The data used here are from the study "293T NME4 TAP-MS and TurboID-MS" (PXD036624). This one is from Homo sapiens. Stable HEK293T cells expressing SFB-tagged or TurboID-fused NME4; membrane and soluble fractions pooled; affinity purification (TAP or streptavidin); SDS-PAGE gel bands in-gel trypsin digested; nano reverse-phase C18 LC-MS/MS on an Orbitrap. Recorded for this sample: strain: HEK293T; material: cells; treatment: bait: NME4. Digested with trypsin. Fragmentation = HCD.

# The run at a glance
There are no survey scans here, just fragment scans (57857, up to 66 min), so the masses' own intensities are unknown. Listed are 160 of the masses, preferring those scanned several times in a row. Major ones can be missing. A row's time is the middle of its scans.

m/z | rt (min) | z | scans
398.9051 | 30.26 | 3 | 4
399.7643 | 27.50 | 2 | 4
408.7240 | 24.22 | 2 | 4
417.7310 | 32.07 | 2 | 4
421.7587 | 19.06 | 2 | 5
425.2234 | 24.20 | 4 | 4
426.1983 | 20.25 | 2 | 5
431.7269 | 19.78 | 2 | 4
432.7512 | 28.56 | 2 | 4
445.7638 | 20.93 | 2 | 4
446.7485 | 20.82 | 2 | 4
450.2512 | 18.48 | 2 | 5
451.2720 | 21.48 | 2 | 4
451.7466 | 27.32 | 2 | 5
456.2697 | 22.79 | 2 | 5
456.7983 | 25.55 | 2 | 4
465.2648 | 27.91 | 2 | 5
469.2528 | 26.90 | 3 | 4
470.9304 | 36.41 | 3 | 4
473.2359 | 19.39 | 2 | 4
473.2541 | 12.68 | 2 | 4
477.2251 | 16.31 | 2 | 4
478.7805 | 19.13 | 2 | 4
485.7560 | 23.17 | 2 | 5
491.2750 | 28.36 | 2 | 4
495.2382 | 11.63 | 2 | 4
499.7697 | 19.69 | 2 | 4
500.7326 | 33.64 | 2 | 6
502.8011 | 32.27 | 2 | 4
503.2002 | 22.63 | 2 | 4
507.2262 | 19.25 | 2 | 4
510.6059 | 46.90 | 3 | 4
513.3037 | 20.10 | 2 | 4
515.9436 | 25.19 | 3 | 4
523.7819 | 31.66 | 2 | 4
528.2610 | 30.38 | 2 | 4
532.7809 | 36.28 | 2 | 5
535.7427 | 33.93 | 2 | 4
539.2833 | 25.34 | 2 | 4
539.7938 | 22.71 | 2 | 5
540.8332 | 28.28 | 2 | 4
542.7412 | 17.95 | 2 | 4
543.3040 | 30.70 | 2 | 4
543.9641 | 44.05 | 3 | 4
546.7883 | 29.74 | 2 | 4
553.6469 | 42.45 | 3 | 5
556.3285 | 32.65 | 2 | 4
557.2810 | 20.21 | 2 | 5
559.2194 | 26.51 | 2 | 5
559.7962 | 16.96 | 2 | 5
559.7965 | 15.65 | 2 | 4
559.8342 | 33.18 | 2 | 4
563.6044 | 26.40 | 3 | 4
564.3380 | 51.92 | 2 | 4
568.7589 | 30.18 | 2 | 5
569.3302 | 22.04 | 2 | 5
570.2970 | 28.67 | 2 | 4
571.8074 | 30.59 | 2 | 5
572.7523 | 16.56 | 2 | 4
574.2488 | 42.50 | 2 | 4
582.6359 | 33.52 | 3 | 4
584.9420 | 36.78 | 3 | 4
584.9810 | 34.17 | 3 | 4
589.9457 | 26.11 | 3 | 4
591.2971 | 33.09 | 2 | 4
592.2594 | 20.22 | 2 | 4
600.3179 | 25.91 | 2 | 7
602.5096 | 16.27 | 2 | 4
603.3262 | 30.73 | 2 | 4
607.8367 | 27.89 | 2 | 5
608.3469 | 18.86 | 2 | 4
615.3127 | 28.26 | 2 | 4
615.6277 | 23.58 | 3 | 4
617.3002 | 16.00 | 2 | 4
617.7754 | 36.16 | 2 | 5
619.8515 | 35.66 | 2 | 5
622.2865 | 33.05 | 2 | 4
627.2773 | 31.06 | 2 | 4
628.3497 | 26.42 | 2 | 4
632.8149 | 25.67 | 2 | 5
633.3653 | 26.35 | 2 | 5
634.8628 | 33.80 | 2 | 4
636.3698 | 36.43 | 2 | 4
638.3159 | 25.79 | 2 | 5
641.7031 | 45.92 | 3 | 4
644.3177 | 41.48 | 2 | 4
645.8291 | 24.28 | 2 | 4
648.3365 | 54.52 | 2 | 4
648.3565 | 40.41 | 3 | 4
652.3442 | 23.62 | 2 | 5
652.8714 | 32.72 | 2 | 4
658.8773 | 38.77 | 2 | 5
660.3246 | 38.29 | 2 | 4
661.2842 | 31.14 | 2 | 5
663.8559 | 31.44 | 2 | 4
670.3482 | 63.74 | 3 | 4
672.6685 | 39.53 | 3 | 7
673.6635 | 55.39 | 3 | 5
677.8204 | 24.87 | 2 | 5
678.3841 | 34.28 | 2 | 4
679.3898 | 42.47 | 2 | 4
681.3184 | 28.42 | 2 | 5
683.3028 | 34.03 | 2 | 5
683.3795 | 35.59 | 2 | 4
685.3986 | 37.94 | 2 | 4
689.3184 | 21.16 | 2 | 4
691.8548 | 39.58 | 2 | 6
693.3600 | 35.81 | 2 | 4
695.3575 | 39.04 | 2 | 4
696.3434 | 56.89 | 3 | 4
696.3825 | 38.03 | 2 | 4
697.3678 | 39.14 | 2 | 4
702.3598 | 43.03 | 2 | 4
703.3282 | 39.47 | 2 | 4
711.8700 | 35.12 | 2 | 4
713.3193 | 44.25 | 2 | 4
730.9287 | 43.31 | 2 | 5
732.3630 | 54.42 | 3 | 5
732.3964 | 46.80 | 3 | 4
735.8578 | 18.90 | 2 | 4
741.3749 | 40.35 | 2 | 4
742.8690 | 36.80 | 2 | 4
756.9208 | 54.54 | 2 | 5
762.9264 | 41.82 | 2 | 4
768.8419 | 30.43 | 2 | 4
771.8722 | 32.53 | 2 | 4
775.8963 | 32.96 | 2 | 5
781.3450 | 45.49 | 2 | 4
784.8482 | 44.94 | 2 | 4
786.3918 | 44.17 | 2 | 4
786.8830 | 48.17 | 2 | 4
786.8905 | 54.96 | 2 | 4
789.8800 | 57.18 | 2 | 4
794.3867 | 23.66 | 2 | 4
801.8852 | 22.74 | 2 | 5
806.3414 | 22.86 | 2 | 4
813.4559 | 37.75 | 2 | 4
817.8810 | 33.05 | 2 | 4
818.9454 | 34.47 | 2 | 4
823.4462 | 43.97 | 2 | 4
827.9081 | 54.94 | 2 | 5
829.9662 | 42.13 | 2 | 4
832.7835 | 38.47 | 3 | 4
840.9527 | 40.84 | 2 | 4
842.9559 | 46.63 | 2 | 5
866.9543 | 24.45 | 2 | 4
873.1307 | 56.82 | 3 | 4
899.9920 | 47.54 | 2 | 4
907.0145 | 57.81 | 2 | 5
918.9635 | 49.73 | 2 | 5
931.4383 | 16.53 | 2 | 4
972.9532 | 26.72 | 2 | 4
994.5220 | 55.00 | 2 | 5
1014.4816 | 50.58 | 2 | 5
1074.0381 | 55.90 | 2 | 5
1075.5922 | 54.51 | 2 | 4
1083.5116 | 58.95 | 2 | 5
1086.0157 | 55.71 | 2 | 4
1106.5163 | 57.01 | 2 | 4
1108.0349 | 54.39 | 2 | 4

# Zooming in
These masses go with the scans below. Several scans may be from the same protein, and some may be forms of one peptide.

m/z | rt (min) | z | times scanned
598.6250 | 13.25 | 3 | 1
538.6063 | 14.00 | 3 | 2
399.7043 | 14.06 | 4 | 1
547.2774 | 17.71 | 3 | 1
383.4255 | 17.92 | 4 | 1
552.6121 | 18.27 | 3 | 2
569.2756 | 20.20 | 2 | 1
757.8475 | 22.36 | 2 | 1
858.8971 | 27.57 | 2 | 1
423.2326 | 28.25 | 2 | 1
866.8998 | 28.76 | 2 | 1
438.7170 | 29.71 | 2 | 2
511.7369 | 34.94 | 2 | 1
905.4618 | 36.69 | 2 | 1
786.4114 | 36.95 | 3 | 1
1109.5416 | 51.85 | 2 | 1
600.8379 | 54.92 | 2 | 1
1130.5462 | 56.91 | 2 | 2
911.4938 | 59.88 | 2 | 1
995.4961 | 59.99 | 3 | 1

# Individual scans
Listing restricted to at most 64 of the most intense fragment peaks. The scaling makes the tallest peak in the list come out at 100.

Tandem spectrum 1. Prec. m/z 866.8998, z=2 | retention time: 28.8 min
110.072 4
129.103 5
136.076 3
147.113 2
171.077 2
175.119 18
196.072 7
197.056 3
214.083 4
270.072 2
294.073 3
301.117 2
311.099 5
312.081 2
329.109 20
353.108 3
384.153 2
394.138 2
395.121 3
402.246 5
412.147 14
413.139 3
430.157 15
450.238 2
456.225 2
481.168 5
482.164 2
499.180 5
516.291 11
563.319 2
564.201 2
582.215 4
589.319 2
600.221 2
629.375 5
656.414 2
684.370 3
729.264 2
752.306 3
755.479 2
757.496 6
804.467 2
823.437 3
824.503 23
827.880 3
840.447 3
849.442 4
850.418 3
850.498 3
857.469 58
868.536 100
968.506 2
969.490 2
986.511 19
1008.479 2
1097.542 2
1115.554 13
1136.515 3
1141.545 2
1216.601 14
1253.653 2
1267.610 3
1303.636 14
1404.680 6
Top candidate: (+42.01)-NGDTSTEEPMLNVQR - 75%
Source protein: Small ribosomal subunit protein mS34 (MRPS34, P82930), if the peptide is right
Fragment assignments:
m/z 175.119: y1
m/z 196.072: b2-18
m/z 197.056: b2-17
m/z 214.083: b2
m/z 301.117: a3
m/z 311.099: b3-18
m/z 312.081: b3-17
m/z 329.109: b3
m/z 402.246: y3
m/z 412.147: b4-18
m/z 430.157: b4
m/z 456.225: internal PMLN
m/z 499.180: b5-18
m/z 516.291: y4
m/z 629.375: y5
m/z 729.264: b7-18
m/z 840.447: y7-17
m/z 857.469: y7
m/z 968.506: y8-18
m/z 969.490: y8-17
m/z 986.511: y8
m/z 1097.542: y9-18
m/z 1115.554: y9
m/z 1216.601: y10
m/z 1303.636: y11
m/z 1404.680: y12

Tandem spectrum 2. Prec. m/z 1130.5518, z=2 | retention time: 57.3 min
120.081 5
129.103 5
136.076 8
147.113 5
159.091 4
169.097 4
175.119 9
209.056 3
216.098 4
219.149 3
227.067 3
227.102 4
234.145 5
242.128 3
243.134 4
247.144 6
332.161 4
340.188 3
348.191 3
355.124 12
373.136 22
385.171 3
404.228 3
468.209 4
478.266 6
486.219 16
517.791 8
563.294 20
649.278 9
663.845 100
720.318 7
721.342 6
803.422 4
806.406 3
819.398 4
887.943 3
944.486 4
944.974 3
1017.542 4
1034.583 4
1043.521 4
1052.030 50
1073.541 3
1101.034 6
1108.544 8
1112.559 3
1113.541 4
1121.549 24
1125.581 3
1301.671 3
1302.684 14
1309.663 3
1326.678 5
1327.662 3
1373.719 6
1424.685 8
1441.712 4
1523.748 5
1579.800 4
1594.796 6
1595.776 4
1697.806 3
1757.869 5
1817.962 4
Top candidate: (+42.01)-DSQLYAVDYETLTRPFSGR - 90%
Source protein: Small ribosomal subunit protein mS34 (MRPS34, P82930)
Fragment assignments:
m/z 120.081: imm. F
m/z 136.076: imm. Y
m/z 175.119: y1
m/z 216.098: internal SQ
m/z 227.067: b2-18
m/z 332.161: internal PFS
m/z 348.191: internal LYA
m/z 355.124: b3-18
m/z 373.136: b3
m/z 468.209: b4-18
m/z 486.219: b4
m/z 517.791: y9(2+)
m/z 563.294: y5
m/z 649.278: b5
m/z 663.845: y11(2+)
m/z 720.318: b6
m/z 803.422: y7-17
m/z 806.406: y14(2+)
m/z 819.398: b7
m/z 887.943: y15(2+)
m/z 944.486: y16(2+)
m/z 1017.542: y9-17
m/z 1034.583: y9
m/z 1043.521: y18-17(2+)
m/z 1052.030: y18(2+)
m/z 1121.549: p-18(2+)
m/z 1309.663: y11-17
m/z 1326.678: y11
m/z 1424.685: y12-17
m/z 1441.712: y12
m/z 1523.748: y13-17
m/z 1594.796: y14-17
m/z 1697.806: b14
m/z 1757.869: y15-17

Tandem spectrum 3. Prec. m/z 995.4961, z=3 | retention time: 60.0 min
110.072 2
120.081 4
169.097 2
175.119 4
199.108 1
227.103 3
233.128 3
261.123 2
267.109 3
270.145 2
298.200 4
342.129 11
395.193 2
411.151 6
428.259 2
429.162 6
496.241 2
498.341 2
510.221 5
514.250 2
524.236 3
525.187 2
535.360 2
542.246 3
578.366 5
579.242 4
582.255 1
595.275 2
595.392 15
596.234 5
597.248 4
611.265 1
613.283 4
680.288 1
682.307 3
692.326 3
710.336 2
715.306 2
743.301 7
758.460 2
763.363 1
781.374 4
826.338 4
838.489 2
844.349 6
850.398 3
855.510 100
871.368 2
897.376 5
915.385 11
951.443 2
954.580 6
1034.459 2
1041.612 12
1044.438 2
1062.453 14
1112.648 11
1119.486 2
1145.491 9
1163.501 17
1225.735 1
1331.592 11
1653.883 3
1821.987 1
Top candidate: HEEEAFTAFTPAPEDSLASVPYPPLLR - 99%
Source protein: Small ribosomal subunit protein mS34 (MRPS34, P82930)
Fragment assignments:
m/z 110.072: imm. H
m/z 120.081: imm. F
m/z 169.097: internal PA
m/z 175.119: y1
m/z 199.108: internal TP
m/z 227.103: internal PE
m/z 233.128: internal PY-28
m/z 261.123: internal PY
m/z 267.109: b2
m/z 270.145: internal TPA
m/z 298.200: y5(2+)
m/z 342.129: internal PED
m/z 395.193: internal PAPE
m/z 428.259: y7(2+)
m/z 429.162: internal PEDS
m/z 498.341: y4
m/z 510.221: internal PAPED
m/z 542.246: internal PEDSL
m/z 578.366: y5-17
m/z 582.255: b10(2+)
m/z 595.392: y5
m/z 596.234: b5
m/z 597.248: internal PAPEDS
m/z 613.283: internal PEDSLA
m/z 715.306: a6
m/z 743.301: b6
m/z 758.460: y6
m/z 826.338: b7-18
m/z 838.489: y7-17
m/z 844.349: b7
m/z 855.510: y7
m/z 871.368: b16-18(2+)
m/z 897.376: b8-18
m/z 915.385: b8
m/z 954.580: y8
m/z 1034.459: a9
m/z 1041.612: y9
m/z 1044.438: b9-18
m/z 1062.453: b9
m/z 1112.648: y10
m/z 1145.491: b10-18
m/z 1163.501: b10
m/z 1225.735: y11
m/z 1331.592: b12
m/z 1653.883: y15
m/z 1821.987: y17

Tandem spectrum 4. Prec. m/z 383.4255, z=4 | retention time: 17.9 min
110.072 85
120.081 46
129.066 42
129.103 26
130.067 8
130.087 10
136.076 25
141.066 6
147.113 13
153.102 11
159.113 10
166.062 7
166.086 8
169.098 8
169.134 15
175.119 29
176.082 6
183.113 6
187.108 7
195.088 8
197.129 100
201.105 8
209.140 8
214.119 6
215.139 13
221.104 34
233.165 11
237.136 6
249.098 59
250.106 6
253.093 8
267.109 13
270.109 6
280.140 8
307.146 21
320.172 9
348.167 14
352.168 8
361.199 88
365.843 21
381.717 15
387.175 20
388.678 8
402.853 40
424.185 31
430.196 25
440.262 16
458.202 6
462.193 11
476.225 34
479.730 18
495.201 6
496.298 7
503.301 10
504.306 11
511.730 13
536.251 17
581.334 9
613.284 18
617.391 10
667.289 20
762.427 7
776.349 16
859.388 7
Top candidate: EIEHVM(+15.99)YHDWR - 99%
Source protein: Small ribosomal subunit protein mS34 (MRPS34, P82930)
Fragment assignments:
m/z 110.072: imm. H
m/z 136.076: imm. Y
m/z 175.119: y1
m/z 215.139: a2
m/z 307.146: y4(2+)
m/z 361.199: y2
m/z 387.175: y8(3+)
m/z 388.678: y5(2+)
m/z 430.196: y6-64(2+)
m/z 462.193: y6(2+)
m/z 476.225: y3
m/z 479.730: y7-64(2+)
m/z 511.730: y7(2+)
m/z 613.284: y4
m/z 776.349: y5
m/z 859.388: y6-64

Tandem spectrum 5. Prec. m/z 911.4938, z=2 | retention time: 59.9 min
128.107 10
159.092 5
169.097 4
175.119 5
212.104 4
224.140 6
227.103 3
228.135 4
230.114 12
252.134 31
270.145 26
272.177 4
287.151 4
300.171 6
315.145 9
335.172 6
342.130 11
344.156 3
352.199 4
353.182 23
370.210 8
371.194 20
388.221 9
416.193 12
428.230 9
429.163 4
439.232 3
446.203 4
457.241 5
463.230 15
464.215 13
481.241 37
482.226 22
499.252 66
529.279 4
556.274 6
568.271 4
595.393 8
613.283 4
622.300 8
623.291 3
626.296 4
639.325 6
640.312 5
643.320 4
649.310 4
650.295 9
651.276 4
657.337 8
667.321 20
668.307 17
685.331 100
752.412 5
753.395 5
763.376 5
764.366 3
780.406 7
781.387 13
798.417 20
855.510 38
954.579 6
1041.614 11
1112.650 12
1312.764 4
Compared with scan 3, the neutral mass is about 1162.49 Da lighter. Recurring here: scan 3's y1, y5, y7, y8, y9 and y10. Moved by the same mass: scan 3's b12 to 169.097 (b2 here).
Top candidate: PAPEDSLASVPYPPLLR - 90%
Source protein: Small ribosomal subunit protein mS34 (MRPS34, P82930)
Fragment assignments:
m/z 169.097: b2
m/z 175.119: y1
m/z 595.393: y5
m/z 855.510: y7
m/z 954.579: y8
m/z 1041.614: y9
m/z 1112.650: y10
m/z 1312.764: y12

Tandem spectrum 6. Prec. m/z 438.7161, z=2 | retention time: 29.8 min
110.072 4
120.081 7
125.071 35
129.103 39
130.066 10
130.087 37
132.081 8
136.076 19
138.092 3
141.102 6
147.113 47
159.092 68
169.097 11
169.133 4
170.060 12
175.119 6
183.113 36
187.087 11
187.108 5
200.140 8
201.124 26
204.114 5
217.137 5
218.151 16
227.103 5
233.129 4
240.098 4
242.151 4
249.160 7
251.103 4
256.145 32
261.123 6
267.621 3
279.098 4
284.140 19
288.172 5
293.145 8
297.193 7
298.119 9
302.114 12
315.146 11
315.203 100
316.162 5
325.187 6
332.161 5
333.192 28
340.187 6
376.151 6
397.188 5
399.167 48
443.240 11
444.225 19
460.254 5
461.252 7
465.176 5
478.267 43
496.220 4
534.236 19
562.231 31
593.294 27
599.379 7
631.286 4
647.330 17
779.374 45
Top candidate: PWDYPAK - 99%
Source protein: Small ribosomal subunit protein mS34 (MRPS34, P82930)
Fragment assignments:
m/z 129.103: y1-18
m/z 130.087: y1-17
m/z 136.076: imm. Y
m/z 141.102: internal PA-28
m/z 147.113: y1
m/z 159.092: imm. W
m/z 169.097: internal PA
m/z 200.140: y2-18
m/z 201.124: y2-17
m/z 218.151: y2
m/z 233.129: internal YP-28
m/z 251.103: internal DY-28
m/z 256.145: a2
m/z 261.123: internal YP
m/z 279.098: internal DY
m/z 284.140: b2
m/z 297.193: y3-18
m/z 302.114: internal WD
m/z 315.203: y3
m/z 332.161: internal YPA
m/z 376.151: internal DYP
m/z 399.167: b3
m/z 460.254: y4-18
m/z 465.176: internal WDY
m/z 478.267: y4
m/z 534.236: a4
m/z 562.231: b4
m/z 593.294: y5
m/z 779.374: y6

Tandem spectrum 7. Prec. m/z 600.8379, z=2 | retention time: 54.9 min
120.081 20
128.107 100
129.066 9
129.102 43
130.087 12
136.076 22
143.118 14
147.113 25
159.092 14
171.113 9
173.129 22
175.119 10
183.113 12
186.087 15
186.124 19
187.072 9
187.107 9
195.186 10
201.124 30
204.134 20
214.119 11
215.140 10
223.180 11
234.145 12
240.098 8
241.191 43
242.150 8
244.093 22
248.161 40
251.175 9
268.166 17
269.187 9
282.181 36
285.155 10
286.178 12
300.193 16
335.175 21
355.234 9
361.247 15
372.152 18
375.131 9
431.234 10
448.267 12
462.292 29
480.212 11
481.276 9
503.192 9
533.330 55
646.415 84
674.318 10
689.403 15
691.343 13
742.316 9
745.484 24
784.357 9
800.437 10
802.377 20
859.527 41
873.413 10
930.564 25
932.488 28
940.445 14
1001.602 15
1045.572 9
Top candidate: (+42.01)-LLDQGALLMGK - 85%
Source protein: Glutamyl-tRNA(Gln) amidotransferase subunit A, mitochondrial (QRSL1, Q9H0R6)
Fragment assignments:
m/z 128.107: a1
m/z 129.102: y1-18
m/z 130.087: y1-17
m/z 147.113: y1
m/z 186.124: y2-18
m/z 187.107: y2-17
m/z 204.134: y2
m/z 241.191: a2
m/z 242.150: internal GAL
m/z 251.175: b2-18
m/z 269.187: b2
m/z 335.175: y3
m/z 355.234: internal GALL
m/z 372.152: internal DQGA
m/z 431.234: y4-17
m/z 689.403: y7
m/z 800.437: y8-17
m/z 932.488: y9
m/z 1045.572: y10

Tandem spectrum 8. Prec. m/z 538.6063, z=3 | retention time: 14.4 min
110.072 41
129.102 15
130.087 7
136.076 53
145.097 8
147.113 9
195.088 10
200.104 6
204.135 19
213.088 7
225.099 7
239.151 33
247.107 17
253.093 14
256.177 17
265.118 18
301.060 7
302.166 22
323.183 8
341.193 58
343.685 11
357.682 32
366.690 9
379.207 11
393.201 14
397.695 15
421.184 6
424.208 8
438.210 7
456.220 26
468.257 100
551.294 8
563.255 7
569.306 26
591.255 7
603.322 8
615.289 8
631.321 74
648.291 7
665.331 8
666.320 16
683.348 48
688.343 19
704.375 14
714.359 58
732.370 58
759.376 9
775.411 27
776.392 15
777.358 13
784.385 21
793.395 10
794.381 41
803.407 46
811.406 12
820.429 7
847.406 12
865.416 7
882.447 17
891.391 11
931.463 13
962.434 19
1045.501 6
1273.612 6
Top candidate: VRPDYTAQNLDHGK - 99%
Source protein: Small ribosomal subunit protein mS34 (MRPS34, P82930)
Fragment assignments:
m/z 110.072: imm. H
m/z 129.102: y1-18
m/z 130.087: y1-17
m/z 136.076: imm. Y
m/z 147.113: y1
m/z 195.088: internal HG
m/z 200.104: internal AQ
m/z 204.135: y2
m/z 213.088: internal PD
m/z 225.099: internal DH-28
m/z 239.151: b2-17
m/z 247.107: internal YT-18
m/z 253.093: internal DH
m/z 256.177: b2
m/z 265.118: internal YT
m/z 323.183: y3-18
m/z 341.193: y3
m/z 357.682: b6-18(2+)
m/z 366.690: b6(2+)
m/z 393.201: b7-18(2+)
m/z 397.695: y7-17(2+)
m/z 438.210: y4-18
m/z 456.220: y4
m/z 468.257: b4
m/z 551.294: y5-18
m/z 569.306: y5
m/z 603.322: a5
m/z 631.321: b5
m/z 665.331: y6-18
m/z 666.320: y6-17
m/z 683.348: y6
m/z 704.375: a6
m/z 714.359: b6-18
m/z 732.370: b6
m/z 775.411: a7
m/z 793.395: y7-18
m/z 794.381: y7-17
m/z 803.407: b7
m/z 811.406: y7
m/z 865.416: y8-17
m/z 882.447: y8
m/z 931.463: b8
m/z 1045.501: b9
m/z 1273.612: b11

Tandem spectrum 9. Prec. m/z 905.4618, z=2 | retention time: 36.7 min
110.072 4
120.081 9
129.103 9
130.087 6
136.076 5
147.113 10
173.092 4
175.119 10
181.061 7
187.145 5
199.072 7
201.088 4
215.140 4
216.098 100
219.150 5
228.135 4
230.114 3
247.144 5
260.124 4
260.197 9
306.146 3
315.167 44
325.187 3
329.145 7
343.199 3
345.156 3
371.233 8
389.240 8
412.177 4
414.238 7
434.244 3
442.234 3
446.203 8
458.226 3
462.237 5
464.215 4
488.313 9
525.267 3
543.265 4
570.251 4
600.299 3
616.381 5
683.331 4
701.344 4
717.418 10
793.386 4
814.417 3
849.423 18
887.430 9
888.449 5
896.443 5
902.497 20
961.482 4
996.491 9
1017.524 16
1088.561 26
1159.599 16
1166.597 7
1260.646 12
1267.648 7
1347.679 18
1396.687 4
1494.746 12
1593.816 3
Top candidate: KGPMETGLFPGSNATFR - 90%
Source protein: tRNA N(3)-cytidine methyltransferase METTL8, mitochondrial (METTL8, Q9H825)
Fragment assignments:
m/z 120.081: imm. F
m/z 175.119: y1
m/z 543.265: b5
m/z 814.417: b8
m/z 849.423: y8
m/z 896.443: p-18(2+)
m/z 961.482: b9
m/z 996.491: y9
m/z 1166.597: y11
m/z 1267.648: y12
m/z 1396.687: y13
Probably mixed in: SQVFSTAADGQTQVEIK (2+), giving y1 147.113, b2 216.098, y2 260.197, b3 315.167, y3 389.240, b4 462.237, y6 717.418, y8 902.497, y9 1017.524, y10 1088.561, y11 1159.599, y12 1260.646, y13 1347.679, y14 1494.746, y15 1593.816

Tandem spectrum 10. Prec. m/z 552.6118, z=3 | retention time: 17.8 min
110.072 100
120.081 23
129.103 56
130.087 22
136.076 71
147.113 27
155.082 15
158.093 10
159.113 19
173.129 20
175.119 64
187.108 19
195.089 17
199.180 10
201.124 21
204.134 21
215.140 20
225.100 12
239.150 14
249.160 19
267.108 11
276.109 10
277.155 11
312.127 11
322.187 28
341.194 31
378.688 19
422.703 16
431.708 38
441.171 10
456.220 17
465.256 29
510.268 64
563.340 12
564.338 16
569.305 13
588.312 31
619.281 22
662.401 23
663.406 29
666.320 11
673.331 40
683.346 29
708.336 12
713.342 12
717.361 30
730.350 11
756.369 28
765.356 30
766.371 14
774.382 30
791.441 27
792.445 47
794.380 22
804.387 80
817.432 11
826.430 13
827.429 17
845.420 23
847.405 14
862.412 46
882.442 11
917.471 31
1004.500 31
Relative to scan 8, this peptide measures about 42.02 Da heavier. The peaks in common include scan 8's y1, y2, y3, y4, y5, y6 and y8. Shifted by that mass: scan 8's b4 to 510.268, b5 to 673.331, b6 to 774.382, b7 to 845.420.
Top candidate: (+42.01)-VRPDYTAQNLDHGK - 65%
Source protein: Small ribosomal subunit protein mS34 (MRPS34, P82930), if the peptide is right
Fragment assignments:
m/z 110.072: imm. H
m/z 129.103: y1-18
m/z 130.087: y1-17
m/z 136.076: imm. Y
m/z 147.113: y1
m/z 187.108: y2-17
m/z 204.134: y2
m/z 341.194: y3
m/z 378.688: b6-18(2+)
m/z 456.220: y4
m/z 510.268: b4
m/z 569.305: y5
m/z 666.320: y6-17
m/z 673.331: b5
m/z 683.346: y6
m/z 756.369: b6-18
m/z 774.382: b6
m/z 794.380: y7-17
m/z 845.420: b7
m/z 882.442: y8

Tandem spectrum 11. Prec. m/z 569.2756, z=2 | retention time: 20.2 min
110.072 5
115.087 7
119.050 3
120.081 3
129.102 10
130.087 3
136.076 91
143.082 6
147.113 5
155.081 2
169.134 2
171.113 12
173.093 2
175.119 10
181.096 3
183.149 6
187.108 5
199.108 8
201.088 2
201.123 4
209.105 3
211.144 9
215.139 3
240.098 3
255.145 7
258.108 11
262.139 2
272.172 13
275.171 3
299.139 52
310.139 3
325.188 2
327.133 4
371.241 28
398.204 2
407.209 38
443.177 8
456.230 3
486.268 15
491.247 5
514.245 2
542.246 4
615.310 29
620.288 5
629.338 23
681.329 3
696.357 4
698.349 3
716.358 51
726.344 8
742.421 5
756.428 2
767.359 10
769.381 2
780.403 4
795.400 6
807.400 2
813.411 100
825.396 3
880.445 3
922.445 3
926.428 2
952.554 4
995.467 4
Top candidate: AADLFESEGAK - 90%
Source protein: Glutamyl-tRNA(Gln) amidotransferase subunit A, mitochondrial (QRSL1, Q9H0R6)
Fragment assignments:
m/z 115.087: a2
m/z 120.081: imm. F
m/z 129.102: y1-18
m/z 130.087: y1-17
m/z 143.082: b2
m/z 147.113: y1
m/z 201.123: y2-17
m/z 240.098: b3-18
m/z 258.108: b3
m/z 275.171: y3
m/z 491.247: y5
m/z 620.288: y6
m/z 767.359: y7
m/z 880.445: y8
m/z 995.467: y9
Probably mixed in: YYPTEDVPR (2+), giving y1 175.119, y2 272.172, b2 327.133, y3 371.241, y4 486.268, y5 615.310, y6 716.358, y7 813.411

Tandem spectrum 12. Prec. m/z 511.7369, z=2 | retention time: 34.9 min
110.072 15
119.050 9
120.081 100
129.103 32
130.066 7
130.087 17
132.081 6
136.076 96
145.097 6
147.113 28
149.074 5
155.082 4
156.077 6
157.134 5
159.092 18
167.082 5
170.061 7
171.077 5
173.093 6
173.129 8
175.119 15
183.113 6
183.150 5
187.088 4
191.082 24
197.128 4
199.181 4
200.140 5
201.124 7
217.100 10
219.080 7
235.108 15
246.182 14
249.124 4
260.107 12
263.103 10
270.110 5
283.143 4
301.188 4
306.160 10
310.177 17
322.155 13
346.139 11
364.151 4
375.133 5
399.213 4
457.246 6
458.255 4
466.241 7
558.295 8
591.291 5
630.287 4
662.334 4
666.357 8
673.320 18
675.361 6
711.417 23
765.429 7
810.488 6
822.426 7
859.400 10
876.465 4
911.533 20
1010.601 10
Top candidate: YWDTFYK - 99%
Source protein: tRNA N(3)-cytidine methyltransferase METTL8, mitochondrial (METTL8, Q9H825)
Fragment assignments:
m/z 120.081: imm. F
m/z 129.103: y1-18
m/z 130.087: y1-17
m/z 136.076: imm. Y
m/z 147.113: y1
m/z 159.092: imm. W
m/z 249.124: internal TF
m/z 310.177: y2
m/z 322.155: a2
m/z 346.139: internal DTF-18
m/z 364.151: internal DTF
m/z 457.246: y3
m/z 558.295: y4
m/z 673.320: y5
m/z 859.400: y6
Probably mixed in: FDMQVTVPRPDVK (3+), giving y2 246.182, b2 263.103, y6 711.417, y7 810.488, y8 911.533, y9 1010.601

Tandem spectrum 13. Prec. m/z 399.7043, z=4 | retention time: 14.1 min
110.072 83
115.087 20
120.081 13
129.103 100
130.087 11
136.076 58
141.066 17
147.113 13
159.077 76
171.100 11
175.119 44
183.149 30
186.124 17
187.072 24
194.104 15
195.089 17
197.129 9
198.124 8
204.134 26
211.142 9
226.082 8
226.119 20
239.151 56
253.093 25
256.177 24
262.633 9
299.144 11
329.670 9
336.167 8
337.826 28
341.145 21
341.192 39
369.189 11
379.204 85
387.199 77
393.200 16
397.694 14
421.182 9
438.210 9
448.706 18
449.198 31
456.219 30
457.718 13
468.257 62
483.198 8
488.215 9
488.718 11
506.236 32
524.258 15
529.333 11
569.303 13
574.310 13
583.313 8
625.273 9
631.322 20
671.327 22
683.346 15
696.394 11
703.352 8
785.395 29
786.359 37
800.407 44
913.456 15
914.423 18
Relative to scan 8, the neutral mass is about 18.01 Da lighter. Shared peaks include scan 8's b4, b5, y1, y2, y3, y4, y5 and y6. Shifted by that mass: scan 8's b7 to 785.395, b8 to 913.456.
Top candidate: VRPDYT(-18.01)AQNLDHGK - 85%
Source protein: Small ribosomal subunit protein mS34 (MRPS34, P82930)
Fragment assignments:
m/z 110.072: imm. H
m/z 129.103: y1-18
m/z 130.087: y1-17
m/z 136.076: imm. Y
m/z 147.113: y1
m/z 171.100: y3(2+)
m/z 186.124: y2-18
m/z 204.134: y2
m/z 226.119: b4-17(2+)
m/z 239.151: b2-17
m/z 256.177: b2
m/z 341.192: y3
m/z 369.189: internal RPD
m/z 393.200: b7(2+)
m/z 397.694: y7-17(2+)
m/z 438.210: y4-18
m/z 456.219: y4
m/z 468.257: b4
m/z 569.303: y5
m/z 631.322: b5
m/z 683.346: y6
m/z 785.395: b7
m/z 913.456: b8

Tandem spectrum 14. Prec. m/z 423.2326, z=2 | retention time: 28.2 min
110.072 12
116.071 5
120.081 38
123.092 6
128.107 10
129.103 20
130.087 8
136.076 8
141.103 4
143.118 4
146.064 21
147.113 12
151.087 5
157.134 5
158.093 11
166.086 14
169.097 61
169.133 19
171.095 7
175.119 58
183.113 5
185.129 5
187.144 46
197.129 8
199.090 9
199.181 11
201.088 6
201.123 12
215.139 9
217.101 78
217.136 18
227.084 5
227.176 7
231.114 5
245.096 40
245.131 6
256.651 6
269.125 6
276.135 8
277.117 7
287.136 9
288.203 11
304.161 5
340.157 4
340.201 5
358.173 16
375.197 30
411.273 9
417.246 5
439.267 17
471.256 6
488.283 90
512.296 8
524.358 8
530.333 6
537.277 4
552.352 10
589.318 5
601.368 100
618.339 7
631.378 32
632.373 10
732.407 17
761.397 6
Top candidate: (+42.01)-AMIIAER - 85%
Source protein: Small ribosomal subunit protein mS34 (MRPS34, P82930)
Fragment assignments:
m/z 157.134: internal IA-28
m/z 158.093: y1-17
m/z 175.119: y1
m/z 185.129: internal IA
m/z 199.181: internal II-28
m/z 201.088: internal AE
m/z 217.101: a2
m/z 217.136: internal MI-28
m/z 227.084: b2-18
m/z 227.176: internal II
m/z 245.096: b2
m/z 245.131: internal MI
m/z 287.136: y2-17
m/z 304.161: y2
m/z 375.197: y3
m/z 488.283: y4
m/z 601.368: y5
m/z 732.407: y6

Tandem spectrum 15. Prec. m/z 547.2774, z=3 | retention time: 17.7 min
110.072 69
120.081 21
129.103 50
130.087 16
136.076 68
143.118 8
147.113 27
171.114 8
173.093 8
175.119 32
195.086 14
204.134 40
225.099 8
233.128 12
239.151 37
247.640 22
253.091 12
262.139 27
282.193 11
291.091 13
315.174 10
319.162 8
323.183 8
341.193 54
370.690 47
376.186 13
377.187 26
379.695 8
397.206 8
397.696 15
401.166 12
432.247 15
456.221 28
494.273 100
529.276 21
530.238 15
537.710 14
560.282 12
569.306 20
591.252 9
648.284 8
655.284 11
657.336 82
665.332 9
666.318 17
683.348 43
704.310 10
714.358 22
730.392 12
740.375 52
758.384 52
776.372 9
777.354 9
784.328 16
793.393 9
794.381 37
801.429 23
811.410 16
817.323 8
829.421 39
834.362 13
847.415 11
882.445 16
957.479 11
Relative to scan 8, this peptide measures about 26.01 Da heavier. Recurring here: scan 8's y1, y2, y3, y4, y5, y6, y7 and y8. Moved by the same mass, divided by the ion's charge: that scan's b2 to 282.193, b4 to 494.273, b5 to 657.336, b6 to 758.384, b6(2+) to 379.695.
Top candidate: (+26.02)-VRPDYTAQNLDHGK - 85%
Source protein: Small ribosomal subunit protein mS34 (MRPS34, P82930)
Fragment assignments:
m/z 110.072: imm. H
m/z 129.103: y1-18
m/z 130.087: y1-17
m/z 136.076: imm. Y
m/z 147.113: y1
m/z 173.093: internal TA
m/z 195.086: internal HG
m/z 204.134: y2
m/z 225.099: internal DH-28
m/z 247.640: b4(2+)
m/z 253.091: internal DH
m/z 282.193: b2
m/z 323.183: y3-18
m/z 341.193: y3
m/z 370.690: b6-18(2+)
m/z 379.695: b6(2+)
m/z 397.206: y7-18(2+)
m/z 397.696: y7-17(2+)
m/z 456.221: y4
m/z 494.273: b4
m/z 569.306: y5
m/z 657.336: b5
m/z 665.332: y6-18
m/z 666.318: y6-17
m/z 683.348: y6
m/z 730.392: a6
m/z 740.375: b6-18
m/z 758.384: b6
m/z 793.393: y7-18
m/z 794.381: y7-17
m/z 801.429: a7
m/z 811.410: y7
m/z 829.421: b7
m/z 882.445: y8
m/z 957.479: b8

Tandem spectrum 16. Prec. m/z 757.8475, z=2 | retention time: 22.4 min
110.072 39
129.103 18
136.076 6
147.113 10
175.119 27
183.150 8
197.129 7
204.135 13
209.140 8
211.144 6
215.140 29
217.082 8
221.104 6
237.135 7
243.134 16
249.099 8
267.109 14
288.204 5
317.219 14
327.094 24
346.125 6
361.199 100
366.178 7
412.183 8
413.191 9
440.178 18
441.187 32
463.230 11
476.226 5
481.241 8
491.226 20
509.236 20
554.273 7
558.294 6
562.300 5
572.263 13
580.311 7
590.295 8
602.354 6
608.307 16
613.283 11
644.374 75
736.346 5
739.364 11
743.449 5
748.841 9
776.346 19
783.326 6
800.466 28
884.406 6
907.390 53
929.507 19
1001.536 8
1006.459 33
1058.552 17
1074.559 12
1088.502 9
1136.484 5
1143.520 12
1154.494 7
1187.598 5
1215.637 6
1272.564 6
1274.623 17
Relative to scan 4, this peptide measures about 15.99 Da lighter. Recurring here: that scan's y1, y2, y3, y4 and y5.
Top candidate: EIEHVMYHDWR - 99%
Source protein: Small ribosomal subunit protein mS34 (MRPS34, P82930)
Fragment assignments:
m/z 110.072: imm. H
m/z 136.076: imm. Y
m/z 175.119: y1
m/z 209.140: internal HV-28
m/z 215.140: a2
m/z 237.135: internal HV
m/z 243.134: b2
m/z 249.099: internal EH-18
m/z 267.109: internal EH
m/z 361.199: y2
m/z 366.178: internal EHV
m/z 476.226: y3
m/z 481.241: a4
m/z 491.226: b4-18
m/z 509.236: b4
m/z 572.263: y8(2+)
m/z 580.311: a5
m/z 590.295: b5-18
m/z 608.307: b5
m/z 613.283: y4
m/z 748.841: p-18(2+)
m/z 776.346: y5
m/z 884.406: b7-18
m/z 907.390: y6
m/z 1006.459: y7
m/z 1136.484: b9-18
m/z 1143.520: y8
m/z 1154.494: b9
m/z 1272.564: y9

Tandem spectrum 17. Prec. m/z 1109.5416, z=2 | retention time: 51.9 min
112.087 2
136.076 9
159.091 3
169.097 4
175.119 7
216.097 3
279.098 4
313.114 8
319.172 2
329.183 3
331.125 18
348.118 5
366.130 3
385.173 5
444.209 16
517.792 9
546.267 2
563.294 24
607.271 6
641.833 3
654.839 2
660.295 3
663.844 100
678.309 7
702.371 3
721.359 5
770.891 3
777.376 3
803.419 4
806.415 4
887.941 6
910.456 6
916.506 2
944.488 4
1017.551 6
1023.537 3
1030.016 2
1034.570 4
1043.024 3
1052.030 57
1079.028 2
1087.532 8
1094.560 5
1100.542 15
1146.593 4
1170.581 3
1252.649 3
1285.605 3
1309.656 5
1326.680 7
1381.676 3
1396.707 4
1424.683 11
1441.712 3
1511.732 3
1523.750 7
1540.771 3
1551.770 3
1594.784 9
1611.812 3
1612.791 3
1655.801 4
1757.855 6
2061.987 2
Against scan 2, this peptide measures about 42.02 Da lighter. The peaks in common include scan 2's y9(2+), y11, y11(2+), y12, y14(2+), y15(2+), y16(2+) and y18(2+). Moved by the same mass: that scan's b3 to 331.125, b4 to 444.209, b5 to 607.271, b6 to 678.309, b7 to 777.376.
Top candidate: DSQLYAVDYETLTRPFSGR - 99%
Source protein: Small ribosomal subunit protein mS34 (MRPS34, P82930)
Fragment assignments:
m/z 112.087: imm. R-17
m/z 136.076: imm. Y
m/z 175.119: y1
m/z 216.097: internal SQ
m/z 279.098: internal DY
m/z 313.114: b3-18
m/z 319.172: y3
m/z 329.183: internal SQL
m/z 331.125: b3
m/z 444.209: b4
m/z 517.792: y9(2+)
m/z 546.267: y5-17
m/z 563.294: y5
m/z 607.271: b5
m/z 654.839: y11-18(2+)
m/z 660.295: b6-18
m/z 663.844: y11(2+)
m/z 678.309: b6
m/z 702.371: y6-17
m/z 721.359: y12(2+)
m/z 770.891: y13(2+)
m/z 777.376: b7
m/z 803.419: y7-17
m/z 806.415: y14(2+)
m/z 887.941: y15(2+)
m/z 916.506: y8-17
m/z 944.488: y16(2+)
m/z 1017.551: y9-17
m/z 1034.570: y9
m/z 1043.024: y18-18(2+)
m/z 1052.030: y18(2+)
m/z 1100.542: p-18(2+)
m/z 1146.593: y10-17
m/z 1309.656: y11-17
m/z 1326.680: y11
m/z 1424.683: y12-17
m/z 1441.712: y12
m/z 1523.750: y13-17
m/z 1540.771: y13
m/z 1594.784: y14-17
m/z 1611.812: y14
m/z 1655.801: b14
m/z 1757.855: y15-17

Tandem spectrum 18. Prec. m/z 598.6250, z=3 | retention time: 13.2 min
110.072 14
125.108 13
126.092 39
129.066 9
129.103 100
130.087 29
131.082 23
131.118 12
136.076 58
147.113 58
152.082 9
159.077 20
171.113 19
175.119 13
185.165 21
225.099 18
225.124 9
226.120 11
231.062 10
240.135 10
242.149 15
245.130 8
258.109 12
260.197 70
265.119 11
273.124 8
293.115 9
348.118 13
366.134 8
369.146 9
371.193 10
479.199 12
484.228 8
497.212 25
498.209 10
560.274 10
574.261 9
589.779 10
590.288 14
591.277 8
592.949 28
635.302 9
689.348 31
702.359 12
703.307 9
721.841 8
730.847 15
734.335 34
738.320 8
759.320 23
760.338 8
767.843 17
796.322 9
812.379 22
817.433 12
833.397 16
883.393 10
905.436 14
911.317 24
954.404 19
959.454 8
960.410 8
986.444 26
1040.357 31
Top candidate: (+42.01)-KYEQEQEKGQEDLK - 90%
Source protein: Translation initiation factor IF-2, mitochondrial (MTIF2, P46199)
Fragment assignments:
m/z 129.103: y1-18
m/z 130.087: y1-17
m/z 136.076: imm. Y
m/z 147.113: y1
m/z 159.077: b2-17(2+)
m/z 171.113: b1
m/z 260.197: y2
m/z 591.277: b4
m/z 592.949: p-17(3+)
m/z 689.348: y6
m/z 721.841: y12-18(2+)
m/z 730.847: y12(2+)
m/z 759.320: b12-17(2+)
m/z 767.843: b12(2+)
m/z 812.379: y13(2+)

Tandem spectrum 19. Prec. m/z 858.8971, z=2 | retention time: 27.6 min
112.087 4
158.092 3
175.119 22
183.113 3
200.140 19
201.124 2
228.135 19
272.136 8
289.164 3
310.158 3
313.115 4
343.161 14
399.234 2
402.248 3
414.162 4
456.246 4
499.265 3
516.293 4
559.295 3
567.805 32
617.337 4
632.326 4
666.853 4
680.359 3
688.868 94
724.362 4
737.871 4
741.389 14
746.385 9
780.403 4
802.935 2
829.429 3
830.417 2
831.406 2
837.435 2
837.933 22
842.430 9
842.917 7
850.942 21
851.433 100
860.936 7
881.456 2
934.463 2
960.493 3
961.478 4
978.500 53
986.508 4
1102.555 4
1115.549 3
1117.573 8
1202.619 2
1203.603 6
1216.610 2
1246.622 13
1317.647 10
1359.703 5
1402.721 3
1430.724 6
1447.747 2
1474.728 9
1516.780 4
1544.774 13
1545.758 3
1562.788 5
Top candidate: (+26.02)-NGDTSTEEPMLNVQR - 40%
Source protein: Small ribosomal subunit protein mS34 (MRPS34, P82930), if the peptide is right
Fragment assignments:
m/z 112.087: imm. R-17
m/z 158.092: y1-17
m/z 175.119: y1
m/z 313.115: b3
m/z 402.248: y3
m/z 414.162: b4
m/z 499.265: y4-17
m/z 516.293: y4
m/z 986.508: y8
m/z 1115.549: y9
m/z 1216.610: y10

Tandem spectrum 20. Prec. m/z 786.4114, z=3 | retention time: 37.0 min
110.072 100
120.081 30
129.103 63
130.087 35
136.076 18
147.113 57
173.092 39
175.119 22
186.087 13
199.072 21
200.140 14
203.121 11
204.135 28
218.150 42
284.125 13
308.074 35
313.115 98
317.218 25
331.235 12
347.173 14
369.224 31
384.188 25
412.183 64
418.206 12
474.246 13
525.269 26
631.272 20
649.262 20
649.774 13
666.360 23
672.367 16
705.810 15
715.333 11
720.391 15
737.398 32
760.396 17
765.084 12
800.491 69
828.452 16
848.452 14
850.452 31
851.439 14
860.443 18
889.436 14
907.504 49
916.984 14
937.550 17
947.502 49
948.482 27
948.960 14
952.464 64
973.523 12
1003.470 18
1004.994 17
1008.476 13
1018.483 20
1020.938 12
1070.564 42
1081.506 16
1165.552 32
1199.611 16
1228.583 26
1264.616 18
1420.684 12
Top candidate: unassigned
Seems to contain ions of: ANSTEYGLASGVFTR (2+), giving y1 175.119, b2 186.087, y6 666.360, y7 737.398, y9 907.504, y10 1070.564, y11 1199.611

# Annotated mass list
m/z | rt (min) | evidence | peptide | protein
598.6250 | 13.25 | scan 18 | (+42.01)-KYEQEQEKGQEDLK | MTIF2
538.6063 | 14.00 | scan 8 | VRPDYTAQNLDHGK | MRPS34
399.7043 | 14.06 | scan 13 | VRPDYT(-18.01)AQNLDHGK | MRPS34
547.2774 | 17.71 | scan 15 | (+26.02)-VRPDYTAQNLDHGK | MRPS34
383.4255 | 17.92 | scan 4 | EIEHVM(+15.99)YHDWR | MRPS34
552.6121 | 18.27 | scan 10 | (+42.01)-VRPDYTAQNLDHGK (uncertain) | MRPS34, if the peptide is right
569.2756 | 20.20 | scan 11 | AADLFESEGAK | QRSL1
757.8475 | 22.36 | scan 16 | EIEHVMYHDWR | MRPS34
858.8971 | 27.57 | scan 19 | (+26.02)-NGDTSTEEPMLNVQR (only a guess) | MRPS34, if the peptide is right
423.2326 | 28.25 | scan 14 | (+42.01)-AMIIAER | MRPS34
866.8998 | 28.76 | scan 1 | (+42.01)-NGDTSTEEPMLNVQR (uncertain) | MRPS34, if the peptide is right
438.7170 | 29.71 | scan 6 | PWDYPAK | MRPS34
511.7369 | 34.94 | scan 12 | YWDTFYK | METTL8
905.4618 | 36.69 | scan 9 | KGPMETGLFPGSNATFR | METTL8
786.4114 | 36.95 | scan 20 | unknown | -
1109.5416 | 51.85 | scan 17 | DSQLYAVDYETLTRPFSGR | MRPS34
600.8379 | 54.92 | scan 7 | (+42.01)-LLDQGALLMGK | QRSL1
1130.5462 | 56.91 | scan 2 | (+42.01)-DSQLYAVDYETLTRPFSGR | MRPS34
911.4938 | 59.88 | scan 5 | PAPEDSLASVPYPPLLR | MRPS34
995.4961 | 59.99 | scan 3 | HEEEAFTAFTPAPEDSLASVPYPPLLR | MRPS34

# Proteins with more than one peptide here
- Scans 2, 3, 4, 5, 6, 8, 13, 14, 15, 16 and 17: 7 peptides of Small ribosomal subunit protein mS34 (MRPS34, P82930). These scans cover residues 30-48, 100-113, 130-140, 145-178 and 200-206 of its 218 residues. Scans 1, 10 and 19 may belong here too.
- Scans 7 and 11: 2 peptides of Glutamyl-tRNA(Gln) amidotransferase subunit A, mitochondrial (QRSL1, Q9H0R6). These scans cover residues 108-118 and 301-311 of its 528 residues.
- Scans 9 and 12: 2 peptides of tRNA N(3)-cytidine methyltransferase METTL8, mitochondrial (METTL8, Q9H825). These scans cover residues 88-94 and 183-199 of its 291 residues.